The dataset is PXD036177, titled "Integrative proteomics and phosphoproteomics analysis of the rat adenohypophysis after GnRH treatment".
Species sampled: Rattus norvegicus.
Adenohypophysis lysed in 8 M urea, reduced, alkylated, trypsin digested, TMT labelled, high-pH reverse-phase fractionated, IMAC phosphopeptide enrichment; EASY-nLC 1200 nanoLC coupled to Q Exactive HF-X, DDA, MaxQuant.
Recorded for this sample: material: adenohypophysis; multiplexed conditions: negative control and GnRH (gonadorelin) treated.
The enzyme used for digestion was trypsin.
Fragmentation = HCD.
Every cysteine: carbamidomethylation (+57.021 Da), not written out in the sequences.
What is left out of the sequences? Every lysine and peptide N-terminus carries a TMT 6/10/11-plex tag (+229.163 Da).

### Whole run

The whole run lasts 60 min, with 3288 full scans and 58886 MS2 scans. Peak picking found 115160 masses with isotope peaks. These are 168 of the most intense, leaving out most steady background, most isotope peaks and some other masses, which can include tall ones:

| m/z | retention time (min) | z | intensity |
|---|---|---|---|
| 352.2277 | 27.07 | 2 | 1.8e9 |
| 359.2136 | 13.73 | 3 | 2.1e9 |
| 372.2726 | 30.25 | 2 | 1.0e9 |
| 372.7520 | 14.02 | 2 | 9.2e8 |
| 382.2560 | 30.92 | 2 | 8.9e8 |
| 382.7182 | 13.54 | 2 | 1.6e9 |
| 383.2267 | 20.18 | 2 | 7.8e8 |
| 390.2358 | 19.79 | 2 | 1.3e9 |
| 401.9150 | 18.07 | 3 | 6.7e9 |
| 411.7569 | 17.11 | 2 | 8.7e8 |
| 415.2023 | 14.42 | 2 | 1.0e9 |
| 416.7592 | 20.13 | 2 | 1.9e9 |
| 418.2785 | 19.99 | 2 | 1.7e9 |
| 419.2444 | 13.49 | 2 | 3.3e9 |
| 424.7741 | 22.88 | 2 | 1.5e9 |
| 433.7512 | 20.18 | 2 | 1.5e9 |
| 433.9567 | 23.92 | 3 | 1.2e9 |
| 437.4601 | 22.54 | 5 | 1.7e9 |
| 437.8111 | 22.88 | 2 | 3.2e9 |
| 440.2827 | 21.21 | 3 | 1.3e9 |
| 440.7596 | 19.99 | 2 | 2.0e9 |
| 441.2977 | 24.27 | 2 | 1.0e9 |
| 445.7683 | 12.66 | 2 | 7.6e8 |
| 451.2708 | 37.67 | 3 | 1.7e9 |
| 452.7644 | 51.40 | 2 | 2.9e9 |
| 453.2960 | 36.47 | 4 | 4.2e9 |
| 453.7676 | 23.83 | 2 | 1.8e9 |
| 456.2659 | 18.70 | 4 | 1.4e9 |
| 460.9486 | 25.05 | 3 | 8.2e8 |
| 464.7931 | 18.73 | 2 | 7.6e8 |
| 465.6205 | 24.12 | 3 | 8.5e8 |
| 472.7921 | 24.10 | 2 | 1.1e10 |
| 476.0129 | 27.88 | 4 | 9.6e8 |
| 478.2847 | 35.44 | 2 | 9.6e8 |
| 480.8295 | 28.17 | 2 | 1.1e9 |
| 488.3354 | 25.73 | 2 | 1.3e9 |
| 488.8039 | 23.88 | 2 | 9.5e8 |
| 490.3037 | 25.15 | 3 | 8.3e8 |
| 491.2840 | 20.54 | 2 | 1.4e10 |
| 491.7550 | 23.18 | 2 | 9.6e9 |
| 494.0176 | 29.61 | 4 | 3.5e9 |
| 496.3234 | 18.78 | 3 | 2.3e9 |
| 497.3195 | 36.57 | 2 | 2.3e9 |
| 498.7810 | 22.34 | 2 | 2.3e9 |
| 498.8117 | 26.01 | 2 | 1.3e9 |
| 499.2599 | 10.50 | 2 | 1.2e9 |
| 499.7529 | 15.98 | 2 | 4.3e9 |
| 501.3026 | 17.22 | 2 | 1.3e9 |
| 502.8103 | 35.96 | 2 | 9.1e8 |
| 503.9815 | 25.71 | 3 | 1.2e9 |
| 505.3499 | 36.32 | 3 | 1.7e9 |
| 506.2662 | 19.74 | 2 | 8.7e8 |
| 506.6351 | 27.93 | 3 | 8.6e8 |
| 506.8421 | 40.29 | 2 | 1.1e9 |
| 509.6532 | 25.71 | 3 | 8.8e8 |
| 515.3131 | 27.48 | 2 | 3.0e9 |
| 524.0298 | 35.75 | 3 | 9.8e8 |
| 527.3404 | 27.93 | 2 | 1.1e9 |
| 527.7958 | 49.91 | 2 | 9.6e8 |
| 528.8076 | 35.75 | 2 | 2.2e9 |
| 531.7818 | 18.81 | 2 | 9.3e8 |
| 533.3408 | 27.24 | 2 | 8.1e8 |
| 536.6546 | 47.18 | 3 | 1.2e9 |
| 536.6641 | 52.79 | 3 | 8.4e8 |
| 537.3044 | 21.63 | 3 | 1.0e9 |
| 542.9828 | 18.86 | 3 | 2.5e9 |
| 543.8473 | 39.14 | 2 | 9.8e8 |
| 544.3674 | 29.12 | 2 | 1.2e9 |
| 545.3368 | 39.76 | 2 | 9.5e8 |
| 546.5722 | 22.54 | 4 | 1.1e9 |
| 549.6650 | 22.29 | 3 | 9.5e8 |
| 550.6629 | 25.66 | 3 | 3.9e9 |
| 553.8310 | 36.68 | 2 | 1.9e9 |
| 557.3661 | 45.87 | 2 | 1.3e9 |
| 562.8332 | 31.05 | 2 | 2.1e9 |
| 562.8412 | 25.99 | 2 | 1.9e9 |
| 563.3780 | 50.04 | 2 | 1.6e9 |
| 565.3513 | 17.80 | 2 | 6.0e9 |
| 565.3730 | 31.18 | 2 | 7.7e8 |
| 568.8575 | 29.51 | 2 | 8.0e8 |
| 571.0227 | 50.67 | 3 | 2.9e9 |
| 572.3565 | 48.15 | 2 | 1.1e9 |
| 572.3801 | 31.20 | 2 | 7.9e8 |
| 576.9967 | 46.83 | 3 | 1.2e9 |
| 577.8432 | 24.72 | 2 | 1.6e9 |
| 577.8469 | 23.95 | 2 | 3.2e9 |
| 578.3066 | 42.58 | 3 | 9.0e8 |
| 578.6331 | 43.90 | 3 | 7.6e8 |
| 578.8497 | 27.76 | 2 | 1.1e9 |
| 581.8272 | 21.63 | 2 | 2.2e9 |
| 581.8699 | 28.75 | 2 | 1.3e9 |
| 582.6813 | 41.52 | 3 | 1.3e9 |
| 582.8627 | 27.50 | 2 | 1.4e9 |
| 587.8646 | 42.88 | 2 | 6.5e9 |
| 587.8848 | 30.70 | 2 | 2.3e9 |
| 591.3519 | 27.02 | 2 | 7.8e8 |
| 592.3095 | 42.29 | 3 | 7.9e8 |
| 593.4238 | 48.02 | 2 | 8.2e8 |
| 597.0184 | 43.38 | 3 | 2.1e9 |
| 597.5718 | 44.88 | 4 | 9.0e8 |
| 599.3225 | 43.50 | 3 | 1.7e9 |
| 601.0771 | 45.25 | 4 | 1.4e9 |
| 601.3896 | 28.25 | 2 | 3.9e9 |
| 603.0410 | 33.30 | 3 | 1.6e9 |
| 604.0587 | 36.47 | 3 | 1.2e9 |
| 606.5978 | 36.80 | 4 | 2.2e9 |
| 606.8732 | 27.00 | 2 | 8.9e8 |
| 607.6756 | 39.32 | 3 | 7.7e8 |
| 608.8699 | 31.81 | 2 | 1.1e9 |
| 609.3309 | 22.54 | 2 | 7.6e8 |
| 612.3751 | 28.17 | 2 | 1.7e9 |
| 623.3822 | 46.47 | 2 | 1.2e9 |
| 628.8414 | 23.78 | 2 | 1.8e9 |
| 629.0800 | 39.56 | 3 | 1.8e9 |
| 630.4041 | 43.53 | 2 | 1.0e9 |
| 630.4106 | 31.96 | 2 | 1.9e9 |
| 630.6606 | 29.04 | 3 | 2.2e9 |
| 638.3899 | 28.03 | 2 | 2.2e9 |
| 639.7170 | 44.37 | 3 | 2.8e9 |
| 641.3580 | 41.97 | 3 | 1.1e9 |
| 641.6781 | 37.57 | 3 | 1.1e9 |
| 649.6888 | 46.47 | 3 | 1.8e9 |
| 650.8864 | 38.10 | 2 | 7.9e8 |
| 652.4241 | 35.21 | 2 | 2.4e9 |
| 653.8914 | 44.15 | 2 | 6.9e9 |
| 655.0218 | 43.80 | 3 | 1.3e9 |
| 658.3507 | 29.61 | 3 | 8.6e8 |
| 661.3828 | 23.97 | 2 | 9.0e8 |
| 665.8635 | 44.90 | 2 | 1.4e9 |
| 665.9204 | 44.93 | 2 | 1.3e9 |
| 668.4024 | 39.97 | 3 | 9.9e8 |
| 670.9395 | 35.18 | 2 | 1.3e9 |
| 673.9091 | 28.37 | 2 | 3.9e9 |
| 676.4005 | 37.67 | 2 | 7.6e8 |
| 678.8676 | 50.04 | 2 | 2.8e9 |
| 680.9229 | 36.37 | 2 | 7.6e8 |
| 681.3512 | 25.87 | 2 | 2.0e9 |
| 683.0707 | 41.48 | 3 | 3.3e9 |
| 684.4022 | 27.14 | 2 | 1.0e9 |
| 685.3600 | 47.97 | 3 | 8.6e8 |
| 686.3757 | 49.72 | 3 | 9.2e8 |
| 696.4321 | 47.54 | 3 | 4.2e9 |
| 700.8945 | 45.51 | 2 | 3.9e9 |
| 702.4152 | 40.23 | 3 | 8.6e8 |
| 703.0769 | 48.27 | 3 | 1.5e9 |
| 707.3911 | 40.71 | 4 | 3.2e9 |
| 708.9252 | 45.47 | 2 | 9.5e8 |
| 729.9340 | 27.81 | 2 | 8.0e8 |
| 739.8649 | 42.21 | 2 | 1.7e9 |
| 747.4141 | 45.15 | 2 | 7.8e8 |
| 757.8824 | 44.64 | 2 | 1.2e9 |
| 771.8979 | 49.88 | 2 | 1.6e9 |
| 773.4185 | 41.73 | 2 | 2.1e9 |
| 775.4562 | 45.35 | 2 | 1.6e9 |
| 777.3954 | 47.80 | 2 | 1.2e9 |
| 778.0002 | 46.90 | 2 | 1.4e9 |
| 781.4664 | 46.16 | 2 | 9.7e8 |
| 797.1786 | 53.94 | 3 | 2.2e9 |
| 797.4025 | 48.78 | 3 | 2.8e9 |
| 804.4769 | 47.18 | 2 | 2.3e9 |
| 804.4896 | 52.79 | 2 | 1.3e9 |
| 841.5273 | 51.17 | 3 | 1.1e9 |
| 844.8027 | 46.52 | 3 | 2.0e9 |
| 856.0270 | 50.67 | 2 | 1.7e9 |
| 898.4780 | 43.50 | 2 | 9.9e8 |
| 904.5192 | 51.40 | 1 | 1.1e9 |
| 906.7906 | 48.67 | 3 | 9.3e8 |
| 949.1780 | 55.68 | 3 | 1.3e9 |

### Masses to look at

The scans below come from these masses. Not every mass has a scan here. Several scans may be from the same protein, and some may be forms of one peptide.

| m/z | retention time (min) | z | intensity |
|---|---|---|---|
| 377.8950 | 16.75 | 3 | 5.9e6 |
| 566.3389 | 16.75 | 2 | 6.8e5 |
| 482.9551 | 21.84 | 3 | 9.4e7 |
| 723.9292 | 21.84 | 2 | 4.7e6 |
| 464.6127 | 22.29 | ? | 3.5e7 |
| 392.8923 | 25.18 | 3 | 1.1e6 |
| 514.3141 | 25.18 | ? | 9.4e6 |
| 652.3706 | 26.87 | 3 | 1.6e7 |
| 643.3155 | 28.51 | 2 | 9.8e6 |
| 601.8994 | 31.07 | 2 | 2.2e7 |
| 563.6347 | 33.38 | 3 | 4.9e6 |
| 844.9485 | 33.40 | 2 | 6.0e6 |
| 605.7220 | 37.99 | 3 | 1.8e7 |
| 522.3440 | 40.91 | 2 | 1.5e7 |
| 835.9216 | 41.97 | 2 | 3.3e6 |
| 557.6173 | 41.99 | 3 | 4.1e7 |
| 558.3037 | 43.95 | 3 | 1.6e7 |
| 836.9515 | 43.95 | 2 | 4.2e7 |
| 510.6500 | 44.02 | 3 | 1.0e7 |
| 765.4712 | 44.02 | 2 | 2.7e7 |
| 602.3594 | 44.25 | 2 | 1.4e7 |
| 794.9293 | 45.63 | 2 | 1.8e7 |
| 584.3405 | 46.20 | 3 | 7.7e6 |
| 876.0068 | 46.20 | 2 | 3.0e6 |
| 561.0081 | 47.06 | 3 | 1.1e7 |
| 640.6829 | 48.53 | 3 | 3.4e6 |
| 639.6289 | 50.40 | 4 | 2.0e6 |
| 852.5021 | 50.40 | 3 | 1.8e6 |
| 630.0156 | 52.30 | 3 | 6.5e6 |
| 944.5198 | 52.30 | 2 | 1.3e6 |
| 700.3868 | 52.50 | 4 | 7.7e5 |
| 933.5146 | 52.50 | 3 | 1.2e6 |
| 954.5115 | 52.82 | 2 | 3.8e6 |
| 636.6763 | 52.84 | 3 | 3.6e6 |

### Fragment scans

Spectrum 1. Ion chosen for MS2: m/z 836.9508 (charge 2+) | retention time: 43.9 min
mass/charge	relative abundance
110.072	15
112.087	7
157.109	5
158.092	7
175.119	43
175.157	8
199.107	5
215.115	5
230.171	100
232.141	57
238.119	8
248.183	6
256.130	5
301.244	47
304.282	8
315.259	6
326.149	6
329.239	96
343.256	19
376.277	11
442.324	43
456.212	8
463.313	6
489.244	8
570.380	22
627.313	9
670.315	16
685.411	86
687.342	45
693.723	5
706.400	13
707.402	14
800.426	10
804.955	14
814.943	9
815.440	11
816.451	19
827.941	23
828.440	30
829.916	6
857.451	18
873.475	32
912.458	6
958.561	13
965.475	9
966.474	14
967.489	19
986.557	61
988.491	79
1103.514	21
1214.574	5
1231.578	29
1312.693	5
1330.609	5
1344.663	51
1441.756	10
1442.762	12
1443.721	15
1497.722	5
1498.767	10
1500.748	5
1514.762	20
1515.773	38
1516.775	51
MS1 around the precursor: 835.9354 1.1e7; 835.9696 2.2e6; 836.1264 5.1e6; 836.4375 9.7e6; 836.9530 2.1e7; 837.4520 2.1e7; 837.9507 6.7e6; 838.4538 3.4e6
Interpretation: VLQDMGLPTGAEGR
Match confidence: very high, 99%
Source protein: Interleukin enhancer-binding factor 3 (Ilf3, Q9JIL3)
Assigned peaks: 112.087: imm R-NH3, 157.109: y1-H2O, 158.092: y1-NH3, 175.119: y1, 199.107: internal PT, 215.115: y2-NH3, 230.171: intact tag, 232.141: y2, 238.119: internal PTG-H2O, 256.130: internal PTG, 301.244: a1, 329.239: b1, 442.324: b2, 456.212: internal PTGAE, 489.244: y5, 570.380: b3, 670.315: y7-NH3, 685.411: b4, 687.342: y7, 800.426: y8, 816.451: b5, 827.941: precursor-H2O++, 828.440: precursor-NH3++, 857.451: y9, 873.475: b6, 958.561: a7, 986.557: b7, 988.491: y10, 1103.514: y11, 1231.578: y12, 1344.663: y13, 1441.756: b12, 1442.762: b12 M+1, 1498.767: b13

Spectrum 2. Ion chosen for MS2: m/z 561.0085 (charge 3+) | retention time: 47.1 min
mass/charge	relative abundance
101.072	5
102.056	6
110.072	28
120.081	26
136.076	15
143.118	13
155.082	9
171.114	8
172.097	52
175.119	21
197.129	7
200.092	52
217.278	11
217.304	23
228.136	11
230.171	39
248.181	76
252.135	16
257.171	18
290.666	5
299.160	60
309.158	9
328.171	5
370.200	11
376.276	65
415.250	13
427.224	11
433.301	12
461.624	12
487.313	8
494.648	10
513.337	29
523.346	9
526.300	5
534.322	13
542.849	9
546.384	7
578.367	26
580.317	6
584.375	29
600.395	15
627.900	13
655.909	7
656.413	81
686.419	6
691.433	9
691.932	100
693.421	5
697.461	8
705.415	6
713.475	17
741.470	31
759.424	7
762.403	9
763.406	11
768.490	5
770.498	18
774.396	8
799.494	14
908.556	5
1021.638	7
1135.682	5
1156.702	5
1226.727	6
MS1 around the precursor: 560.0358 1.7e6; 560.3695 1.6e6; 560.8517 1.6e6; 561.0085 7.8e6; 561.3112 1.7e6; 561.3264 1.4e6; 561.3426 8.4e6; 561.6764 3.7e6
Interpretation: no peptide assigned

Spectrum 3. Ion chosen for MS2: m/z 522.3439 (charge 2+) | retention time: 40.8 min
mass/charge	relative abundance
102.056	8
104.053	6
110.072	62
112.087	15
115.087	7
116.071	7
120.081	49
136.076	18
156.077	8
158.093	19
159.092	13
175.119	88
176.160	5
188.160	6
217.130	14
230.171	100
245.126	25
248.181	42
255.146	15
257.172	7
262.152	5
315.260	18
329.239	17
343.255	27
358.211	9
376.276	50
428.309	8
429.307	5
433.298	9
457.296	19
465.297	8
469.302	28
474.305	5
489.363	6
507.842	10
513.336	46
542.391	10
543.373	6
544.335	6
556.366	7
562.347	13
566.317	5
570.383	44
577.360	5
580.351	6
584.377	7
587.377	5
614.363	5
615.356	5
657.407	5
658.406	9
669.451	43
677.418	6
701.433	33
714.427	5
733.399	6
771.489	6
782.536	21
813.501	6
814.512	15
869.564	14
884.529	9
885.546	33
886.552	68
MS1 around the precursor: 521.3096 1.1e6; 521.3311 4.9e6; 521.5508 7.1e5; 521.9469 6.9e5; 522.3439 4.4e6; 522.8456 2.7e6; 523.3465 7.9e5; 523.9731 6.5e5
Interpretation: INIVLSR
Match confidence: very high, 99%
Source protein: Dihydrofolate reductase (Dhfr, Q920D2)
Assigned peaks: 112.087: imm R-NH3, 158.093: y1-NH3, 175.119: y1, 230.171: intact tag, 245.126: y2-NH3, 262.152: y2, 315.260: a1, 343.255: b1, 358.211: y3-NH3, 429.307: a2, 457.296: b2, 474.305: y4, 513.336: precursor-H2O++, 542.391: a3, 570.383: b3, 669.451: b4, 701.433: y6, 782.536: b5, 869.564: b6

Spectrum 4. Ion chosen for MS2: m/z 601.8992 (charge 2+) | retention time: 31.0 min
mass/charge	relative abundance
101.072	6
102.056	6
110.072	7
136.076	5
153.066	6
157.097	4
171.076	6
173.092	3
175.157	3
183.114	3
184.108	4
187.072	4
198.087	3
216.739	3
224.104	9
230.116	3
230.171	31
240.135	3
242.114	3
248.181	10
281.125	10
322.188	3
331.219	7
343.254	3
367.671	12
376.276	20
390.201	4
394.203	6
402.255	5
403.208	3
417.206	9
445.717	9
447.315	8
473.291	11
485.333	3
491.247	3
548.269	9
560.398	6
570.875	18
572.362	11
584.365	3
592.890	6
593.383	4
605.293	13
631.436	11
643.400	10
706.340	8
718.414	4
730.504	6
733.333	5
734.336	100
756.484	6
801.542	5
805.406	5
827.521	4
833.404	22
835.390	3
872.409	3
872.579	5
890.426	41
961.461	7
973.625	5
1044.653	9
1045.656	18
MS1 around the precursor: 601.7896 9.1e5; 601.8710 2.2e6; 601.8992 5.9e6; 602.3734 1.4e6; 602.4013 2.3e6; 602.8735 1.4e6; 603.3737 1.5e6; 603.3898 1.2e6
Interpretation: TAAVALAK
Match confidence: very high, 99%
Source protein: FHF complex subunit HOOK interacting protein 2A (Fhip2a, D4A3I5)
Assigned peaks: 230.171: intact tag, 331.219: b1, 376.276: y1, 402.255: b2, 447.315: y2, 473.291: b3, 560.398: y3, 572.362: b4, 592.890: precursor-H2O++, 593.383: precursor-NH3++, 631.436: y4, 643.400: b5, 730.504: y5, 756.484: b6, 801.542: y6, 827.521: b7, 872.579: y7

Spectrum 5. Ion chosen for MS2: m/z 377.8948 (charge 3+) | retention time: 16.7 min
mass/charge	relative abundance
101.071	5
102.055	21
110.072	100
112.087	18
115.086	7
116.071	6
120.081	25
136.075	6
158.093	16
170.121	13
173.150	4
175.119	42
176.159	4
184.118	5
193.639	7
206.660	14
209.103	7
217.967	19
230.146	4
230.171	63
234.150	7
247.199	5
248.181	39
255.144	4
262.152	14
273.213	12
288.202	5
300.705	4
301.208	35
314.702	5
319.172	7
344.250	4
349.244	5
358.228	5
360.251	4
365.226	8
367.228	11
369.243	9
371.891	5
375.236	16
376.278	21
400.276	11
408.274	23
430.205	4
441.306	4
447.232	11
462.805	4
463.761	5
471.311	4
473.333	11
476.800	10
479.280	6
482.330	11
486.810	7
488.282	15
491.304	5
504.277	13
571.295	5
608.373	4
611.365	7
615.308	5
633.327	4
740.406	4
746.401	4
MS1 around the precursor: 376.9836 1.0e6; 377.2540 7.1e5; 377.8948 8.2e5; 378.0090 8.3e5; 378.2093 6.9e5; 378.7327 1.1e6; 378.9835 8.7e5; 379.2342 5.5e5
Interpretation: RIEELSR
Match confidence: high, 95%
Runners-up: RLEEVTR - very low, 5%
Source protein: FHF complex subunit HOOK interacting protein 2A (Fhip2a, D4A3I5)
Assigned peaks for the first candidate: 102.055: imm E, 112.087: imm R-NH3, 158.093: y1-NH3, 175.119: y1, 193.639: b1++, 230.171: intact tag, 262.152: y2, 314.702: b3++, 371.891: precursor-H2O+++, 375.236: y3, 479.280: b6++, 482.330: b2-NH3, 504.277: y4, 611.365: b3-NH3, 615.308: y5-H2O, 633.327: y5, 740.406: b4-NH3, 746.401: y6

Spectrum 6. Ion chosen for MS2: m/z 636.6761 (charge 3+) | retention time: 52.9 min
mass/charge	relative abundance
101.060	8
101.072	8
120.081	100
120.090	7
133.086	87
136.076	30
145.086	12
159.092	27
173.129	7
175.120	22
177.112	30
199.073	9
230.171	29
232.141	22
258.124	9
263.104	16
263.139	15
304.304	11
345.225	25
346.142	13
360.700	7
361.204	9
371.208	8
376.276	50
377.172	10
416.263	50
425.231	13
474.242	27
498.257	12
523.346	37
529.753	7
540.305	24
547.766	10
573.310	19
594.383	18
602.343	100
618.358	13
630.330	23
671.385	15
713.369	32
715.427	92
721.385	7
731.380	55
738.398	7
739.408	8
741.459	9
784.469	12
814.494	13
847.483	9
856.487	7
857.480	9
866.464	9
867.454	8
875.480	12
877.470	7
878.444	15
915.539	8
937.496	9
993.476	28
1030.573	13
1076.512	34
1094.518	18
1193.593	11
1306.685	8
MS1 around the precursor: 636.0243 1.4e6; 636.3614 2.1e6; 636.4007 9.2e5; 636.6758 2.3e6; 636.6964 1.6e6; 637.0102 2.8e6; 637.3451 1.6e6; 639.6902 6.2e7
Interpretation: EDVGTFDTVLWAIGR
Match confidence: very high, 99%
Source protein: Thioredoxin reductase 2, mitochondrial (Txnrd2, Q9Z0J5)
Assigned peaks: 120.081: imm F, 159.092: imm W, 175.120: y1, 230.171: intact tag, 232.141: y2, 258.124: internal WA, 263.104: internal FD, 345.225: y3, 371.208: internal LWA, 416.263: y4, 474.242: b2, 573.310: b3, 602.343: y5, 630.330: b4, 713.369: b5-H2O, 715.427: y6, 731.380: b5, 814.494: y7, 878.444: b6, 915.539: y8, 993.476: b7, 1030.573: y9, 1076.512: b8-H2O, 1094.518: b8, 1193.593: b9, 1306.685: b10

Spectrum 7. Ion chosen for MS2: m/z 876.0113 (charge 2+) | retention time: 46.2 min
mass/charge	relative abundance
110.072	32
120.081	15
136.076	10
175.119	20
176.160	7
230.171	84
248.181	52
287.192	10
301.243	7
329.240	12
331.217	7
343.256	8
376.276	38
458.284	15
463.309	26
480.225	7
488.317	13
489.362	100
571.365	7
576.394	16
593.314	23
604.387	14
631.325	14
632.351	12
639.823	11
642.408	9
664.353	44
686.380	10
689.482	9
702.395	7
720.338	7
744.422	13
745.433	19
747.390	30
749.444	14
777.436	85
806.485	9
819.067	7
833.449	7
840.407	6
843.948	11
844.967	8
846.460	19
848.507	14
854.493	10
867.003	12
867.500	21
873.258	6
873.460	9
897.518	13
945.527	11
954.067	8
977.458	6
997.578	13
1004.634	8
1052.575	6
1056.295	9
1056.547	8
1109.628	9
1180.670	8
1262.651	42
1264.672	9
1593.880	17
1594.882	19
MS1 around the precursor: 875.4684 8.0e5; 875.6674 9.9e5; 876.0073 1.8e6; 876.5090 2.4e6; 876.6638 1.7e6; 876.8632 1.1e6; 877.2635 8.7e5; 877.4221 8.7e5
Interpretation: GPFTDVVTTN[Deamidated]LK
Match confidence: high, 90%
Source protein: Vesicle-associated membrane protein-associated protein A (Vapa, Q9Z270) (or a close relative)
Assigned peaks: 120.081: imm F, 230.171: intact tag, 287.192: b1, 376.276: y1, 489.362: y2, 604.387: y3, 747.390: b5, 806.485: y5, 846.460: b6, 867.003: precursor-H2O++, 867.500: precursor-NH3++, 945.527: b7, 1262.651: b10

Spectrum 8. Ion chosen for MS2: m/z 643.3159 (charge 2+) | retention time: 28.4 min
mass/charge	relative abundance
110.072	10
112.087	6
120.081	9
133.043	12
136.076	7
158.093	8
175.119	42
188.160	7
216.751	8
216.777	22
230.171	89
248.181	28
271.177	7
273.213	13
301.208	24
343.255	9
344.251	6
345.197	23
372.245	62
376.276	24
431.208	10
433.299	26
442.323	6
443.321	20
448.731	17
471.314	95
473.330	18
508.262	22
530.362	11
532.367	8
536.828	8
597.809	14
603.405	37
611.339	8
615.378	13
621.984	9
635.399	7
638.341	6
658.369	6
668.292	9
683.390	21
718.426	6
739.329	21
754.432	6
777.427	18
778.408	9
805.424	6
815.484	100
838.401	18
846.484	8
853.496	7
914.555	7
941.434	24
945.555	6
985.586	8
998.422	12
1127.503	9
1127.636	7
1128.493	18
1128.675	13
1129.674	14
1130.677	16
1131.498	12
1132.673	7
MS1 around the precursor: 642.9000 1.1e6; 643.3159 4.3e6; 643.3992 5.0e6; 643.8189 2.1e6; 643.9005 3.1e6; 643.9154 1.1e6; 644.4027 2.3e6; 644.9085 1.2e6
Interpretation: DYCAVCLR
Match confidence: very high, 99%
Source protein: FHF complex subunit HOOK interacting protein 2A (Fhip2a, D4A3I5)
Assigned peaks: 112.087: imm R-NH3, 133.043: imm C(cam), 136.076: imm Y, 158.093: y1-NH3, 175.119: y1, 230.171: intact tag, 271.177: y2-NH3, 345.197: b1, 431.208: y3-NH3, 508.262: b2, 668.292: b3, 739.329: b4, 838.401: b5, 941.434: y7, 998.422: b6
Probably co-isolated: AAVPDAVGK/2 at m/z 643.40, with 372.245: b2, 376.276: y1, 433.299: y2, 471.314: b3, 532.367: y3, 603.405: y4, 683.390: b5, 718.426: y5, 754.432: b6, 815.484: y6, 853.496: b7, 914.555: y7, 985.586: y8

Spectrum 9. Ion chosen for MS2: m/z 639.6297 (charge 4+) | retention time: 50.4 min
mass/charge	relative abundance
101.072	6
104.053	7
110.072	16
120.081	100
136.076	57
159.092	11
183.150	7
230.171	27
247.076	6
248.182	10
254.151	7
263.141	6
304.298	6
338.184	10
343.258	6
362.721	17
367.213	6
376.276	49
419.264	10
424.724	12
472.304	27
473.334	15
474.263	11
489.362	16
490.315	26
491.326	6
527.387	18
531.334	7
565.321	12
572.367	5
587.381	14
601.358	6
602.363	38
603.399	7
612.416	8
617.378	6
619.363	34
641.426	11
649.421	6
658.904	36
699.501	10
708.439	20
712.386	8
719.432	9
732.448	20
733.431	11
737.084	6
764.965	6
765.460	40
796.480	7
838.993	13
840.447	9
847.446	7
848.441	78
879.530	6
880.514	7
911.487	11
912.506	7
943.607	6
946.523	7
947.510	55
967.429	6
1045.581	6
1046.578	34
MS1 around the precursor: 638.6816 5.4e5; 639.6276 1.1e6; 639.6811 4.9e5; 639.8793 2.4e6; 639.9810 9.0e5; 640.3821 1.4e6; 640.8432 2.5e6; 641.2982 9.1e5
Interpretation: LKQDPYLVNFFLENK
Match confidence: very high, 99%
Source protein: FHF complex subunit HOOK interacting protein 2A (Fhip2a, D4A3I5)
Assigned peaks: 101.072: imm Q, 120.081: imm F, 136.076: imm Y, 230.171: intact tag, 343.258: b1, 376.276: y1, 472.304: b4++, 490.315: y2, 601.358: y3-H2O, 602.363: b6++, 619.363: y3, 658.904: b7++, 708.439: b8++, 732.448: y4, 765.460: b9++, 838.993: b10++, 943.607: b4

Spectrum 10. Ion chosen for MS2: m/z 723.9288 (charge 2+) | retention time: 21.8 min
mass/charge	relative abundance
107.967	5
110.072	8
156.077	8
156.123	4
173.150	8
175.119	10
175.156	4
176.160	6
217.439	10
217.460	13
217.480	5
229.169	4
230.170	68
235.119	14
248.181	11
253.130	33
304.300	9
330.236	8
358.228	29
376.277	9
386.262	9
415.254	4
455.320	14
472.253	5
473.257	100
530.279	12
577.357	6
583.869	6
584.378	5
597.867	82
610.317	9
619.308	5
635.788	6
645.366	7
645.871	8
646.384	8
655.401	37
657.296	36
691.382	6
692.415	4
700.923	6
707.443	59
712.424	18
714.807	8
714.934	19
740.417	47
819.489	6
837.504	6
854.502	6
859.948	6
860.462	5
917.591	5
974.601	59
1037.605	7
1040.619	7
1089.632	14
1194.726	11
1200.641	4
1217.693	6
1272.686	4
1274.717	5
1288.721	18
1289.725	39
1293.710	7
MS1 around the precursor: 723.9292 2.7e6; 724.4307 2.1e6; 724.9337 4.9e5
Interpretation: QDGPLPKPH
Match confidence: very high, 98%
Source protein: Vesicle-associated membrane protein-associated protein A (Vapa, Q9Z270)
Assigned peaks: 110.072: imm H, 156.077: y1, 230.170: intact tag, 235.119: y2-H2O, 253.130: y2, 330.236: a1, 358.228: b1, 455.320: internal PK, 473.257: b2, 530.279: b3, 597.867: b7++, 707.443: y4, 712.424: a5, 740.417: b5, 974.601: y7, 1089.632: y8, 1194.726: b7

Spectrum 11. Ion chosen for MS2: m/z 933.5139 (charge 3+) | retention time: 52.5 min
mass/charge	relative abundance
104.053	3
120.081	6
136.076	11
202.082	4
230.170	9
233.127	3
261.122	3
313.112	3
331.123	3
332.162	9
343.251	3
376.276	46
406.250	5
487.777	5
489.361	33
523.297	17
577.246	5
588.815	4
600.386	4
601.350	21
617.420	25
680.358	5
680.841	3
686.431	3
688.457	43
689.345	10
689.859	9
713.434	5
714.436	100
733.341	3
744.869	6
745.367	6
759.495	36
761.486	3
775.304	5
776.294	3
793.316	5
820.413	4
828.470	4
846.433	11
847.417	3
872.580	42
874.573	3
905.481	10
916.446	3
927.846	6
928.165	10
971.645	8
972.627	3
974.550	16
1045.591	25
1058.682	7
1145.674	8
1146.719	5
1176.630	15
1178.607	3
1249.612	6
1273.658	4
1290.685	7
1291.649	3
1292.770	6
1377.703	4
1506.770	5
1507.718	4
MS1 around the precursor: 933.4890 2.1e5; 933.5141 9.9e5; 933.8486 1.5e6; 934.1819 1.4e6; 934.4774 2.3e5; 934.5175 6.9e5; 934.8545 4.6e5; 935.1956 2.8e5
Interpretation: AQTALPYAMNSEFSSVLAAQLK
Match confidence: very high, 99%
Source protein: Vesicle-associated membrane protein 7 (Vamp7, Q9JHW5)
Assigned peaks: 104.053: imm M, 120.081: imm F, 136.076: imm Y, 202.082: internal NS, 230.170: intact tag, 233.127: internal PY-CO, 261.122: internal PY, 313.112: internal NSE-H2O, 331.123: internal NSE, 332.162: internal PYA, 376.276: y1, 489.361: y2, 577.246: internal PYAMN, 601.350: b4, 617.420: y3, 688.457: y4, 714.436: b5, 759.495: y5, 872.580: y6, 927.846: precursor-NH3+++, 971.645: y7, 974.550: b7, 1045.591: b8, 1058.682: y8, 1176.630: b9, 1273.658: b10-NH3, 1290.685: b10, 1292.770: y10, 1377.703: b11

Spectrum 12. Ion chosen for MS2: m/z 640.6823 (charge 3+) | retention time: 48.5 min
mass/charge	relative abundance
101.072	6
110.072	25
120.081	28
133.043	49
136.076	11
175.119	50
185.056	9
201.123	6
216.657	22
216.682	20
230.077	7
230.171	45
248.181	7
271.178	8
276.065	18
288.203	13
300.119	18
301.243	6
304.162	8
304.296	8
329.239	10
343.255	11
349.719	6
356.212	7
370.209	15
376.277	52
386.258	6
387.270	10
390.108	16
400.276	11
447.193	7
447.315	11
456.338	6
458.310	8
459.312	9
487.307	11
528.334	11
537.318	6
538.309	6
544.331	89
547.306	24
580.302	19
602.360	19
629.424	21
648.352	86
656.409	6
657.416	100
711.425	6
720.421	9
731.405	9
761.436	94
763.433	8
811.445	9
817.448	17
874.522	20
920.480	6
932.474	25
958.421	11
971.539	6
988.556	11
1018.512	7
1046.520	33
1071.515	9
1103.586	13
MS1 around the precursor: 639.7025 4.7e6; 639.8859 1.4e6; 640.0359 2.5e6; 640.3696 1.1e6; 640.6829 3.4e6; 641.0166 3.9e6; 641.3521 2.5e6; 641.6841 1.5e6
Interpretation: VASGICDNLLTCVIR
Match confidence: very high, 99%
Source protein: Phosphopantothenoylcysteine decarboxylase (Ppcdc, A0A8I6A6H7)
Assigned peaks: 133.043: imm C(cam), 175.119: y1, 230.077: internal DN, 230.171: intact tag, 271.178: y2-NH3, 276.065: internal CD, 288.203: y2, 301.243: a1, 329.239: b1, 387.270: y3, 390.108: internal CDN, 400.276: b2, 459.312: a3, 487.307: b3, 544.331: b4, 547.306: y4, 629.424: a5, 648.352: y5, 657.416: b5, 761.436: y6, 817.448: b6, 874.522: y7, 932.474: b7, 971.539: y8-NH3, 988.556: y8, 1046.520: b8, 1103.586: y9

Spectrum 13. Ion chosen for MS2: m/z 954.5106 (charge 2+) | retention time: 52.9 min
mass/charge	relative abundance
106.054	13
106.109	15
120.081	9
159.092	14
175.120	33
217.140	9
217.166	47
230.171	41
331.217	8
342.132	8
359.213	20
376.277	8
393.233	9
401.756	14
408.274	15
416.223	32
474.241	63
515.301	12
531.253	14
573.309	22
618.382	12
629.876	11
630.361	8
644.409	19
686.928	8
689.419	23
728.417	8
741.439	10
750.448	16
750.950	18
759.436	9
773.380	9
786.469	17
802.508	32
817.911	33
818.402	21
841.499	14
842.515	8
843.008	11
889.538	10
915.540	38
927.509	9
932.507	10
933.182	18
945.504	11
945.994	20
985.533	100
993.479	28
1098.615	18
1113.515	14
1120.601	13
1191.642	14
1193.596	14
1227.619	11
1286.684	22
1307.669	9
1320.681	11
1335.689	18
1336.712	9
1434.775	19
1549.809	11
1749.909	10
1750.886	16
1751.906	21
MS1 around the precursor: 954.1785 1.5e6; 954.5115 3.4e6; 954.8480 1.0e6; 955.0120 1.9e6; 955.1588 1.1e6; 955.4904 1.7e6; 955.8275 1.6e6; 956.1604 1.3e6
The same neutral mass as scan 6, at another charge and at about the same time. Recurring here: scan 6's b2, b3, b7, b9, y1 and y8.
Interpretation: EDVGTFDTVLWAIGR
Match confidence: high, 90%
Source protein: Thioredoxin reductase 2, mitochondrial (Txnrd2, Q9Z0J5)
Assigned peaks: 120.081: imm F, 159.092: imm W, 175.120: y1, 230.171: intact tag, 331.217: a1, 359.213: b1, 474.241: b2, 573.309: b3, 915.540: y8, 945.504: precursor-H2O++, 945.994: precursor-NH3++, 993.479: b7, 1193.596: b9, 1335.689: y12, 1434.775: y13, 1549.809: y14
Probably co-isolated: QLFALSCAAEEQGMLPEDLSGVIR/3 at m/z 955.16, with 618.382: b3, 644.409: y6, 689.419: b4, 759.436: y7, 802.508: b5, 889.538: b6, 985.533: y9, 1098.615: y10, 1120.601: b8, 1191.642: b9, 1286.684: y12, 1320.681: b10

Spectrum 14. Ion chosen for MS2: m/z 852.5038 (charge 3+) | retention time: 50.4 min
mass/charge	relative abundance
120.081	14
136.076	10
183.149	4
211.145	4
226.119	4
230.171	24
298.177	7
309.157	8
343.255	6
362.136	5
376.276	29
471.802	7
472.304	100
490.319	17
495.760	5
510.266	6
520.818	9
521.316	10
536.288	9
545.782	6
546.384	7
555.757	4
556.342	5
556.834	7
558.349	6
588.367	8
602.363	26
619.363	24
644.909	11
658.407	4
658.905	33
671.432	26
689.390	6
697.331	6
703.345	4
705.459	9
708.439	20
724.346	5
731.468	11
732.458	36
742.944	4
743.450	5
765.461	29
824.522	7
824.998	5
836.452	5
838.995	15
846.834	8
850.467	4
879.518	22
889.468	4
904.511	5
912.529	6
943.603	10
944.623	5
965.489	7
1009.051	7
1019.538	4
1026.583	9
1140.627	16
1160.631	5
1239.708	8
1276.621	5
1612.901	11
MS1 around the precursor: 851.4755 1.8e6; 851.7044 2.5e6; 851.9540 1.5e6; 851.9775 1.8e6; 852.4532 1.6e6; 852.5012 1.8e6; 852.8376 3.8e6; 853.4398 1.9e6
Same neutral mass as scan 9, in a different charge state and at about the same time. The peaks in common include that scan's b6++, b7++, b8++, b9++, b10++, y1, y2 and y3.
Interpretation: LKQDPYLVNFFLENK
Match confidence: very high, 99%
Source protein: FHF complex subunit HOOK interacting protein 2A (Fhip2a, D4A3I5)
Assigned peaks: 120.081: imm F, 136.076: imm Y, 230.171: intact tag, 343.255: b1, 376.276: y1, 472.304: b4++, 490.319: y2, 602.363: b6++, 619.363: y3, 658.905: b7++, 708.439: b8++, 765.461: b9++, 838.995: b10++, 846.834: precursor-NH3+++, 879.518: y5, 912.529: b11++, 943.603: b4, 1026.583: y6, 1140.627: y7, 1239.708: y8, 1612.901: y11
Probably co-isolated: ASAVLPPTCIQLLDSSNWK/3 at m/z 853.48, with 558.349: b4, 671.432: b5, 850.467: y5, 965.489: y6

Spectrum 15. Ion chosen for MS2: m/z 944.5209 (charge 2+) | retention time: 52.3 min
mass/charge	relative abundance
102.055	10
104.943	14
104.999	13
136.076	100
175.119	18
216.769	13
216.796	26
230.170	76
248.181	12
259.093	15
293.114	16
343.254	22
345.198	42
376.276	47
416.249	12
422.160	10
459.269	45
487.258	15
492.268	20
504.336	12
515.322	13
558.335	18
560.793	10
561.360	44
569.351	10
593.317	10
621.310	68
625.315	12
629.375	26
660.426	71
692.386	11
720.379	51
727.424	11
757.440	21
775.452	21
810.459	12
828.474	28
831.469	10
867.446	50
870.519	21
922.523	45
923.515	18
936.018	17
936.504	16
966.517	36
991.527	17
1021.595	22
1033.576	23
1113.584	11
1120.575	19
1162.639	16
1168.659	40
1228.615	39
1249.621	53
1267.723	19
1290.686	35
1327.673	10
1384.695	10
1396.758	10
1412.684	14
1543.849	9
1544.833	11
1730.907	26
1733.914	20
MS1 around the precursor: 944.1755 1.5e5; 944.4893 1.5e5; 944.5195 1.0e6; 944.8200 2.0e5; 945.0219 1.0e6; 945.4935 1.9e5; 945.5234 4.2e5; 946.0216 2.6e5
Interpretation: DFEVFVFDVGQK
Match confidence: very high, 99%
Source protein: Di-N-acetylchitobiase (Ctbs, Q01460)
Assigned peaks: 102.055: imm E, 230.170: intact tag, 345.198: b1, 376.276: y1, 492.268: b2, 504.336: y2, 561.360: y3, 593.317: a3, 621.310: b3, 660.426: y4, 692.386: a4, 720.379: b4, 757.440: y5-H2O, 775.452: y5, 867.446: b5, 922.523: y6, 966.517: b6, 1021.595: y7, 1113.584: b7, 1168.659: y8, 1228.615: b8, 1267.723: y9, 1327.673: b9, 1384.695: b10, 1396.758: y10, 1543.849: y11

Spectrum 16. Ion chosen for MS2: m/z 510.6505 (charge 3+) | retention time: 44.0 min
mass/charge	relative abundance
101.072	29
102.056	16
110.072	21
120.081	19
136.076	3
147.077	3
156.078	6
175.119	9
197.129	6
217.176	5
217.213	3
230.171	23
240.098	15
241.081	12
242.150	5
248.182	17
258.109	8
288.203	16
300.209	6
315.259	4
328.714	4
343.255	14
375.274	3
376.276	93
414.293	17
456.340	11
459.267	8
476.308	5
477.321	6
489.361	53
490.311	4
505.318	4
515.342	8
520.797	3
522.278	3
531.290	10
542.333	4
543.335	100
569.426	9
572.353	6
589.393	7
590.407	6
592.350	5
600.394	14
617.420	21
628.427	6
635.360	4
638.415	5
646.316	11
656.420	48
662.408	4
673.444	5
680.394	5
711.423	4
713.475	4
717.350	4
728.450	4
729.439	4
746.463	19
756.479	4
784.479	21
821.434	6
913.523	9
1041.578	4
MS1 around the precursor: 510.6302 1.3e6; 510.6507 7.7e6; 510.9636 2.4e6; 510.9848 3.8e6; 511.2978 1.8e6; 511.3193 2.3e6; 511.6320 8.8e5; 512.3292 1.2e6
Interpretation: LAELQEQLK
Match confidence: very high, 99%
Source protein: Bromodomain containing 4 (Brd4, D3ZGX8)
Assigned peaks: 101.072: imm Q, 102.056: imm E, 230.171: intact tag, 240.098: internal QE-H2O, 242.150: internal LQ, 258.109: internal QE, 315.259: a1, 343.255: b1, 376.276: y1, 414.293: b2, 489.361: y2, 515.342: a3, 543.335: b3, 600.394: y3-NH3, 617.420: y3, 628.427: a4, 638.415: b4-H2O, 656.420: b4, 728.450: y4-H2O, 729.439: y4-NH3, 746.463: y4, 756.479: a5, 784.479: b5, 913.523: b6, 1041.578: b7
Probably co-isolated: LLLSGTADGADLR/3 at m/z 510.96, with 175.119: y1, 288.203: y2, 456.340: b2, 531.290: y5, 569.426: b3, 646.316: y6, 713.475: b5, 717.350: y7

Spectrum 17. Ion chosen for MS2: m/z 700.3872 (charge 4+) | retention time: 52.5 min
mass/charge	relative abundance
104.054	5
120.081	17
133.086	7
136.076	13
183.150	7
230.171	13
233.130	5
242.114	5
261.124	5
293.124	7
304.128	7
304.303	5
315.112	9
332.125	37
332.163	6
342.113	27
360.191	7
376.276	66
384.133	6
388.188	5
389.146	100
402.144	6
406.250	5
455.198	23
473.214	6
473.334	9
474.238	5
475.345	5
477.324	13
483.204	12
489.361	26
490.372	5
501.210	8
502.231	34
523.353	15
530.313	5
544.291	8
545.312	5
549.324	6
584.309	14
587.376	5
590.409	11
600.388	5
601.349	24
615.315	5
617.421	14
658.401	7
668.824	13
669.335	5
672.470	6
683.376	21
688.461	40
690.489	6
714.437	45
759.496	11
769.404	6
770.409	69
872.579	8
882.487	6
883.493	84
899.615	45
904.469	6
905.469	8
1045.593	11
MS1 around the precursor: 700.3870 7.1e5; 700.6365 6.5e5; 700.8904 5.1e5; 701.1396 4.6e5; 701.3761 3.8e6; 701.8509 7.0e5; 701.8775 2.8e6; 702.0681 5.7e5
Same neutral mass as scan 11, at another charge and at about the same time. The peaks in common include that scan's b5, b8, y1, y2, y3, y4, y5 and y6.
Interpretation: AQTALPYAMNSEFSSVLAAQLK
Match confidence: high, 90%
Source protein: Vesicle-associated membrane protein 7 (Vamp7, Q9JHW5)
Assigned peaks: 104.054: imm M, 120.081: imm F, 136.076: imm Y, 230.171: intact tag, 332.163: internal PYA, 376.276: y1, 489.361: y2, 530.313: b3, 600.388: y3-NH3, 601.349: b4, 617.421: y3, 688.461: y4, 714.437: b5, 759.496: y5, 872.579: y6, 904.469: y15-NH3++, 1045.593: b8

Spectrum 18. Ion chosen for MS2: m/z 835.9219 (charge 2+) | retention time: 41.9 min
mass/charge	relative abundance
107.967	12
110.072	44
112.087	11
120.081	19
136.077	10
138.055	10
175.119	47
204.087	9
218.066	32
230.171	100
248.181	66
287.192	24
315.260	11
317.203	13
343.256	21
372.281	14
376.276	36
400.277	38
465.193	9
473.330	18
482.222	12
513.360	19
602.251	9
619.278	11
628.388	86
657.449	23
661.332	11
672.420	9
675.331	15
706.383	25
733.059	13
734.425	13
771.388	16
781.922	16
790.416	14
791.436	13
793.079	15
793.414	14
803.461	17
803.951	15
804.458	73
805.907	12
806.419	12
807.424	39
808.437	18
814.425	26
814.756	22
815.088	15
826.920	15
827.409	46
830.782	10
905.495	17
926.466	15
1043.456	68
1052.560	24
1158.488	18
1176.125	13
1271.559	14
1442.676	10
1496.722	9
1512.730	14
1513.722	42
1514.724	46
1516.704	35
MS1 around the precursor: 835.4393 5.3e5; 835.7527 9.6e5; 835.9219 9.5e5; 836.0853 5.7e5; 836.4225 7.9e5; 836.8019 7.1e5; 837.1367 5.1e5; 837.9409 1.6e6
Interpretation: GLIDYNFHCFR
Match confidence: very high, 99%
Source protein: Ras-related GTP-binding protein (Rragc, A0ABK0LH83)
Assigned peaks: 110.072: imm H, 112.087: imm R-NH3, 120.081: imm F, 136.077: imm Y, 175.119: y1, 230.171: intact tag, 287.192: b1, 372.281: a2, 400.277: b2, 465.193: y3-NH3, 482.222: y3, 513.360: b3, 602.251: y4-NH3, 619.278: y4, 628.388: b4, 675.331: b9++, 826.920: precursor-H2O++, 827.409: precursor-NH3++, 905.495: b6, 1043.456: y7, 1052.560: b7, 1158.488: y8, 1271.559: y9, 1496.722: b10

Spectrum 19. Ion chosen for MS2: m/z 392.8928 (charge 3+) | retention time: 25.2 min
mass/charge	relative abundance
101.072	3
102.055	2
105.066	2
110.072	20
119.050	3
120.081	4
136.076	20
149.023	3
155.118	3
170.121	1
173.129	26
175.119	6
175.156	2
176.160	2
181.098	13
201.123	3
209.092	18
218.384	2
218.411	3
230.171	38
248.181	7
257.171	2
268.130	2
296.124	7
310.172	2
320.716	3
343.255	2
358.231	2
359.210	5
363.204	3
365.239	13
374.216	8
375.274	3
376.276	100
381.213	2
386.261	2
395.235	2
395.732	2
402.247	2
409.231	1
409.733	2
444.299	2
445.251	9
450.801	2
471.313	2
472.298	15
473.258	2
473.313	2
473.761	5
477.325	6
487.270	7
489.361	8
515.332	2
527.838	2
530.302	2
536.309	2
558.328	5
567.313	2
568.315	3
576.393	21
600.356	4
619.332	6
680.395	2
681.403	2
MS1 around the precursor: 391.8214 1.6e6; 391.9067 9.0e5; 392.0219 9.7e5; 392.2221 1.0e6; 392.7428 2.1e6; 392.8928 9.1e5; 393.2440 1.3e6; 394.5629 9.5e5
Interpretation: EIM[Oxidation]IAAQR
Match confidence: high, 90%
Source protein: Cytochrome c oxidase subunit 5B, mitochondrial (Cox5b, P12075)
Assigned peaks: 101.072: imm Q, 102.055: imm E, 175.119: y1, 230.171: intact tag, 359.210: b1, 374.216: y3, 409.733: y7++, 444.299: a2, 445.251: y4, 472.298: b2, 558.328: y5, 619.332: b3

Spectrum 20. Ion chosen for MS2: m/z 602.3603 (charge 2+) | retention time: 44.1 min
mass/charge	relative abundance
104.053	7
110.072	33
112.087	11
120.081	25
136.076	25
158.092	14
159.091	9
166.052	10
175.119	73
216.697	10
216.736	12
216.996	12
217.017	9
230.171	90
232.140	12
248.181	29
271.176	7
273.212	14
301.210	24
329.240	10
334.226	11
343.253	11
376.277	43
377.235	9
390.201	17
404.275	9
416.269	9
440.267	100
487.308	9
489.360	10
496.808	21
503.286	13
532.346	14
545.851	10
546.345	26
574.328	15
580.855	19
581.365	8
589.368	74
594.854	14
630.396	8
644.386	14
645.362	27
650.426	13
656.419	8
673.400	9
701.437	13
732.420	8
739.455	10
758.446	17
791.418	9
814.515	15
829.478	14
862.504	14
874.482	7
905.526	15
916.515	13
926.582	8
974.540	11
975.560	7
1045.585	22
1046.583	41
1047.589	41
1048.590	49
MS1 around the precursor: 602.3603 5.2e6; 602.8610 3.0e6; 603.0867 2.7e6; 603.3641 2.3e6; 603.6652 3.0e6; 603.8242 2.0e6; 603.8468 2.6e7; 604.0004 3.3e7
Interpretation: CLAALASLR
Match confidence: very high, 99%
Source protein: Interleukin enhancer-binding factor 3 (Ilf3, Q9JIL3)
Assigned peaks: 112.087: imm R-NH3, 158.092: y1-NH3, 175.119: y1, 230.171: intact tag, 271.176: y2-NH3, 390.201: b1, 503.286: b2, 574.328: b3, 630.396: y6, 645.362: b4, 701.437: y7, 758.446: b5, 814.515: y8, 829.478: b6, 916.515: b7

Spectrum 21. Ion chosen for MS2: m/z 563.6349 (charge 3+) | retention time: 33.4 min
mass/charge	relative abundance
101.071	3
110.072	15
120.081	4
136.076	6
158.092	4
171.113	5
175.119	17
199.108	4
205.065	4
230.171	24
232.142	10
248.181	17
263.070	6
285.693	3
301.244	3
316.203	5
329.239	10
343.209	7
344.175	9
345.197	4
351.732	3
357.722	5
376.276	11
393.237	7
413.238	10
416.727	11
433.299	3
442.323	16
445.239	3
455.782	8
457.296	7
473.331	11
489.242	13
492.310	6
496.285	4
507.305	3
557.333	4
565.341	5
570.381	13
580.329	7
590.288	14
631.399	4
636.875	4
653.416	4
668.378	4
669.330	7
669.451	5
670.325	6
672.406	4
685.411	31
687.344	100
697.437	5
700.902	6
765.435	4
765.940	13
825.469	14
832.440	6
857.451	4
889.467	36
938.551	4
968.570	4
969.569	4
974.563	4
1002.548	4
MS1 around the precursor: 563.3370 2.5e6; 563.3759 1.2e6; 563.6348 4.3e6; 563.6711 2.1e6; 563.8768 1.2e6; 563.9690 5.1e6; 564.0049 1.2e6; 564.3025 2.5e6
Relative to scan 1, the neutral mass is about 16.00 Da heavier. Recurring here: scan 1's b2, b3, b4, y1, y2, y5, y7 and y9. Shifted by that mass: scan 1's b5 to 832.440, b6 to 889.467, b7 to 1002.548.
Interpretation: VLQDM[Oxidation]GLPTGAEGR
Match confidence: very high, 99%
Source protein: Interleukin enhancer-binding factor 3 (Ilf3, Q9JIL3)
Assigned peaks: 101.071: imm Q, 158.092: y1-NH3, 171.113: internal GL, 175.119: y1, 199.108: internal PT, 205.065: internal M[Oxidation]G, 230.171: intact tag, 232.142: y2, 263.070: internal DM[Oxidation], 301.244: a1, 329.239: b1, 344.175: y7++, 442.323: b2, 489.242: y5, 570.381: b3, 590.288: y6, 668.378: b4-NH3, 669.330: y7-H2O, 670.325: y7-NH3, 685.411: b4, 687.344: y7, 825.469: b6-CH4SO, 832.440: b5, 857.451: y9, 889.467: b6, 938.551: b7-CH4SO, 1002.548: b7

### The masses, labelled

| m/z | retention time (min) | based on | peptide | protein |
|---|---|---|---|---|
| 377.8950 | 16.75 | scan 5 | RIEELSR | Fhip2a |
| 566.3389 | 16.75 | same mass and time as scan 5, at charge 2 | RIEELSR | Fhip2a |
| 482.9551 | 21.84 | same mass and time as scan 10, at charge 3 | QDGPLPKPH | Vapa |
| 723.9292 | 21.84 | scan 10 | QDGPLPKPH | Vapa |
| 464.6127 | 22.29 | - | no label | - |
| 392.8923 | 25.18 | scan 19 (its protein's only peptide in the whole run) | EIM[Oxidation]IAAQR | Cox5b (rests on one peptide) |
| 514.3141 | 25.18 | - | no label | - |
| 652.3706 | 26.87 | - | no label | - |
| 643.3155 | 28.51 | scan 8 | DYCAVCLR | Fhip2a |
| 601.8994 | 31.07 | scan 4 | TAAVALAK | Fhip2a |
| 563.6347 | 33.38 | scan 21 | VLQDM[Oxidation]GLPTGAEGR | Ilf3 |
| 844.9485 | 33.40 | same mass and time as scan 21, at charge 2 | VLQDM[Oxidation]GLPTGAEGR | Ilf3 |
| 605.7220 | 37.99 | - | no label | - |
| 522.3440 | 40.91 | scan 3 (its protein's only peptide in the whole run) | INIVLSR | Dhfr (rests on one peptide) |
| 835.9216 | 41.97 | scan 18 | GLIDYNFHCFR | Rragc |
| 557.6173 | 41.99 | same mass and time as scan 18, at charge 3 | GLIDYNFHCFR | Rragc |
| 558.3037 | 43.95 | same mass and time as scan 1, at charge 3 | VLQDMGLPTGAEGR | Ilf3 |
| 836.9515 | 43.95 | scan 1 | VLQDMGLPTGAEGR | Ilf3 |
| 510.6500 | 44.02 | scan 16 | LAELQEQLK | Brd4 |
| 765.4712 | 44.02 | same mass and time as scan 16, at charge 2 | LAELQEQLK | Brd4 |
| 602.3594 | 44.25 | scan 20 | CLAALASLR | Ilf3 |
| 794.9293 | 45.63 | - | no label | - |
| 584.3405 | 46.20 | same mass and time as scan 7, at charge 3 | GPFTDVVTTN[Deamidated]LK | Vapa (or a close relative) |
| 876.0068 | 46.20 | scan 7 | GPFTDVVTTN[Deamidated]LK | Vapa (or a close relative) |
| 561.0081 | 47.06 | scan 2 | no label | - |
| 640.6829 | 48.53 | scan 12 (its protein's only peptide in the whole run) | VASGICDNLLTCVIR | Ppcdc (rests on one peptide) |
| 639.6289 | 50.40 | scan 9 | LKQDPYLVNFFLENK | Fhip2a |
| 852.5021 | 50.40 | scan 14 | LKQDPYLVNFFLENK | Fhip2a |
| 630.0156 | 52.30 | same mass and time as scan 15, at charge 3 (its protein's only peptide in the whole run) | DFEVFVFDVGQK | Ctbs (rests on one peptide) |
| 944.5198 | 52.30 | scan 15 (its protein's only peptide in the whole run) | DFEVFVFDVGQK | Ctbs (rests on one peptide) |
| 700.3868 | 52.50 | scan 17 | AQTALPYAMNSEFSSVLAAQLK | Vamp7 |
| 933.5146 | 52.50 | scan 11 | AQTALPYAMNSEFSSVLAAQLK | Vamp7 |
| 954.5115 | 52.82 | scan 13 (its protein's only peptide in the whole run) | EDVGTFDTVLWAIGR | Txnrd2 (rests on one peptide) |
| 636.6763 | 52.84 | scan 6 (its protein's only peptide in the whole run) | EDVGTFDTVLWAIGR | Txnrd2 (rests on one peptide) |

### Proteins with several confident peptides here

- Scans 1, 20 and 21: 2 peptides of Interleukin enhancer-binding factor 3 (Ilf3, Q9JIL3). These scans cover residues 203-211 and 461-474 of its 897 residues.
- Scans 4, 5, 8, 9 and 14: 4 peptides of FHF complex subunit HOOK interacting protein 2A (Fhip2a, D4A3I5). These scans cover residues 14-20, 194-208, 409-416 and 635-642 of its 796 residues.
- Scans 7 and 10: 2 peptides of Vesicle-associated membrane protein-associated protein A (Vapa, Q9Z270). These scans cover residues 27-38 and 155-163 of its 249 residues. 1 of the peptides could also come from a close relative.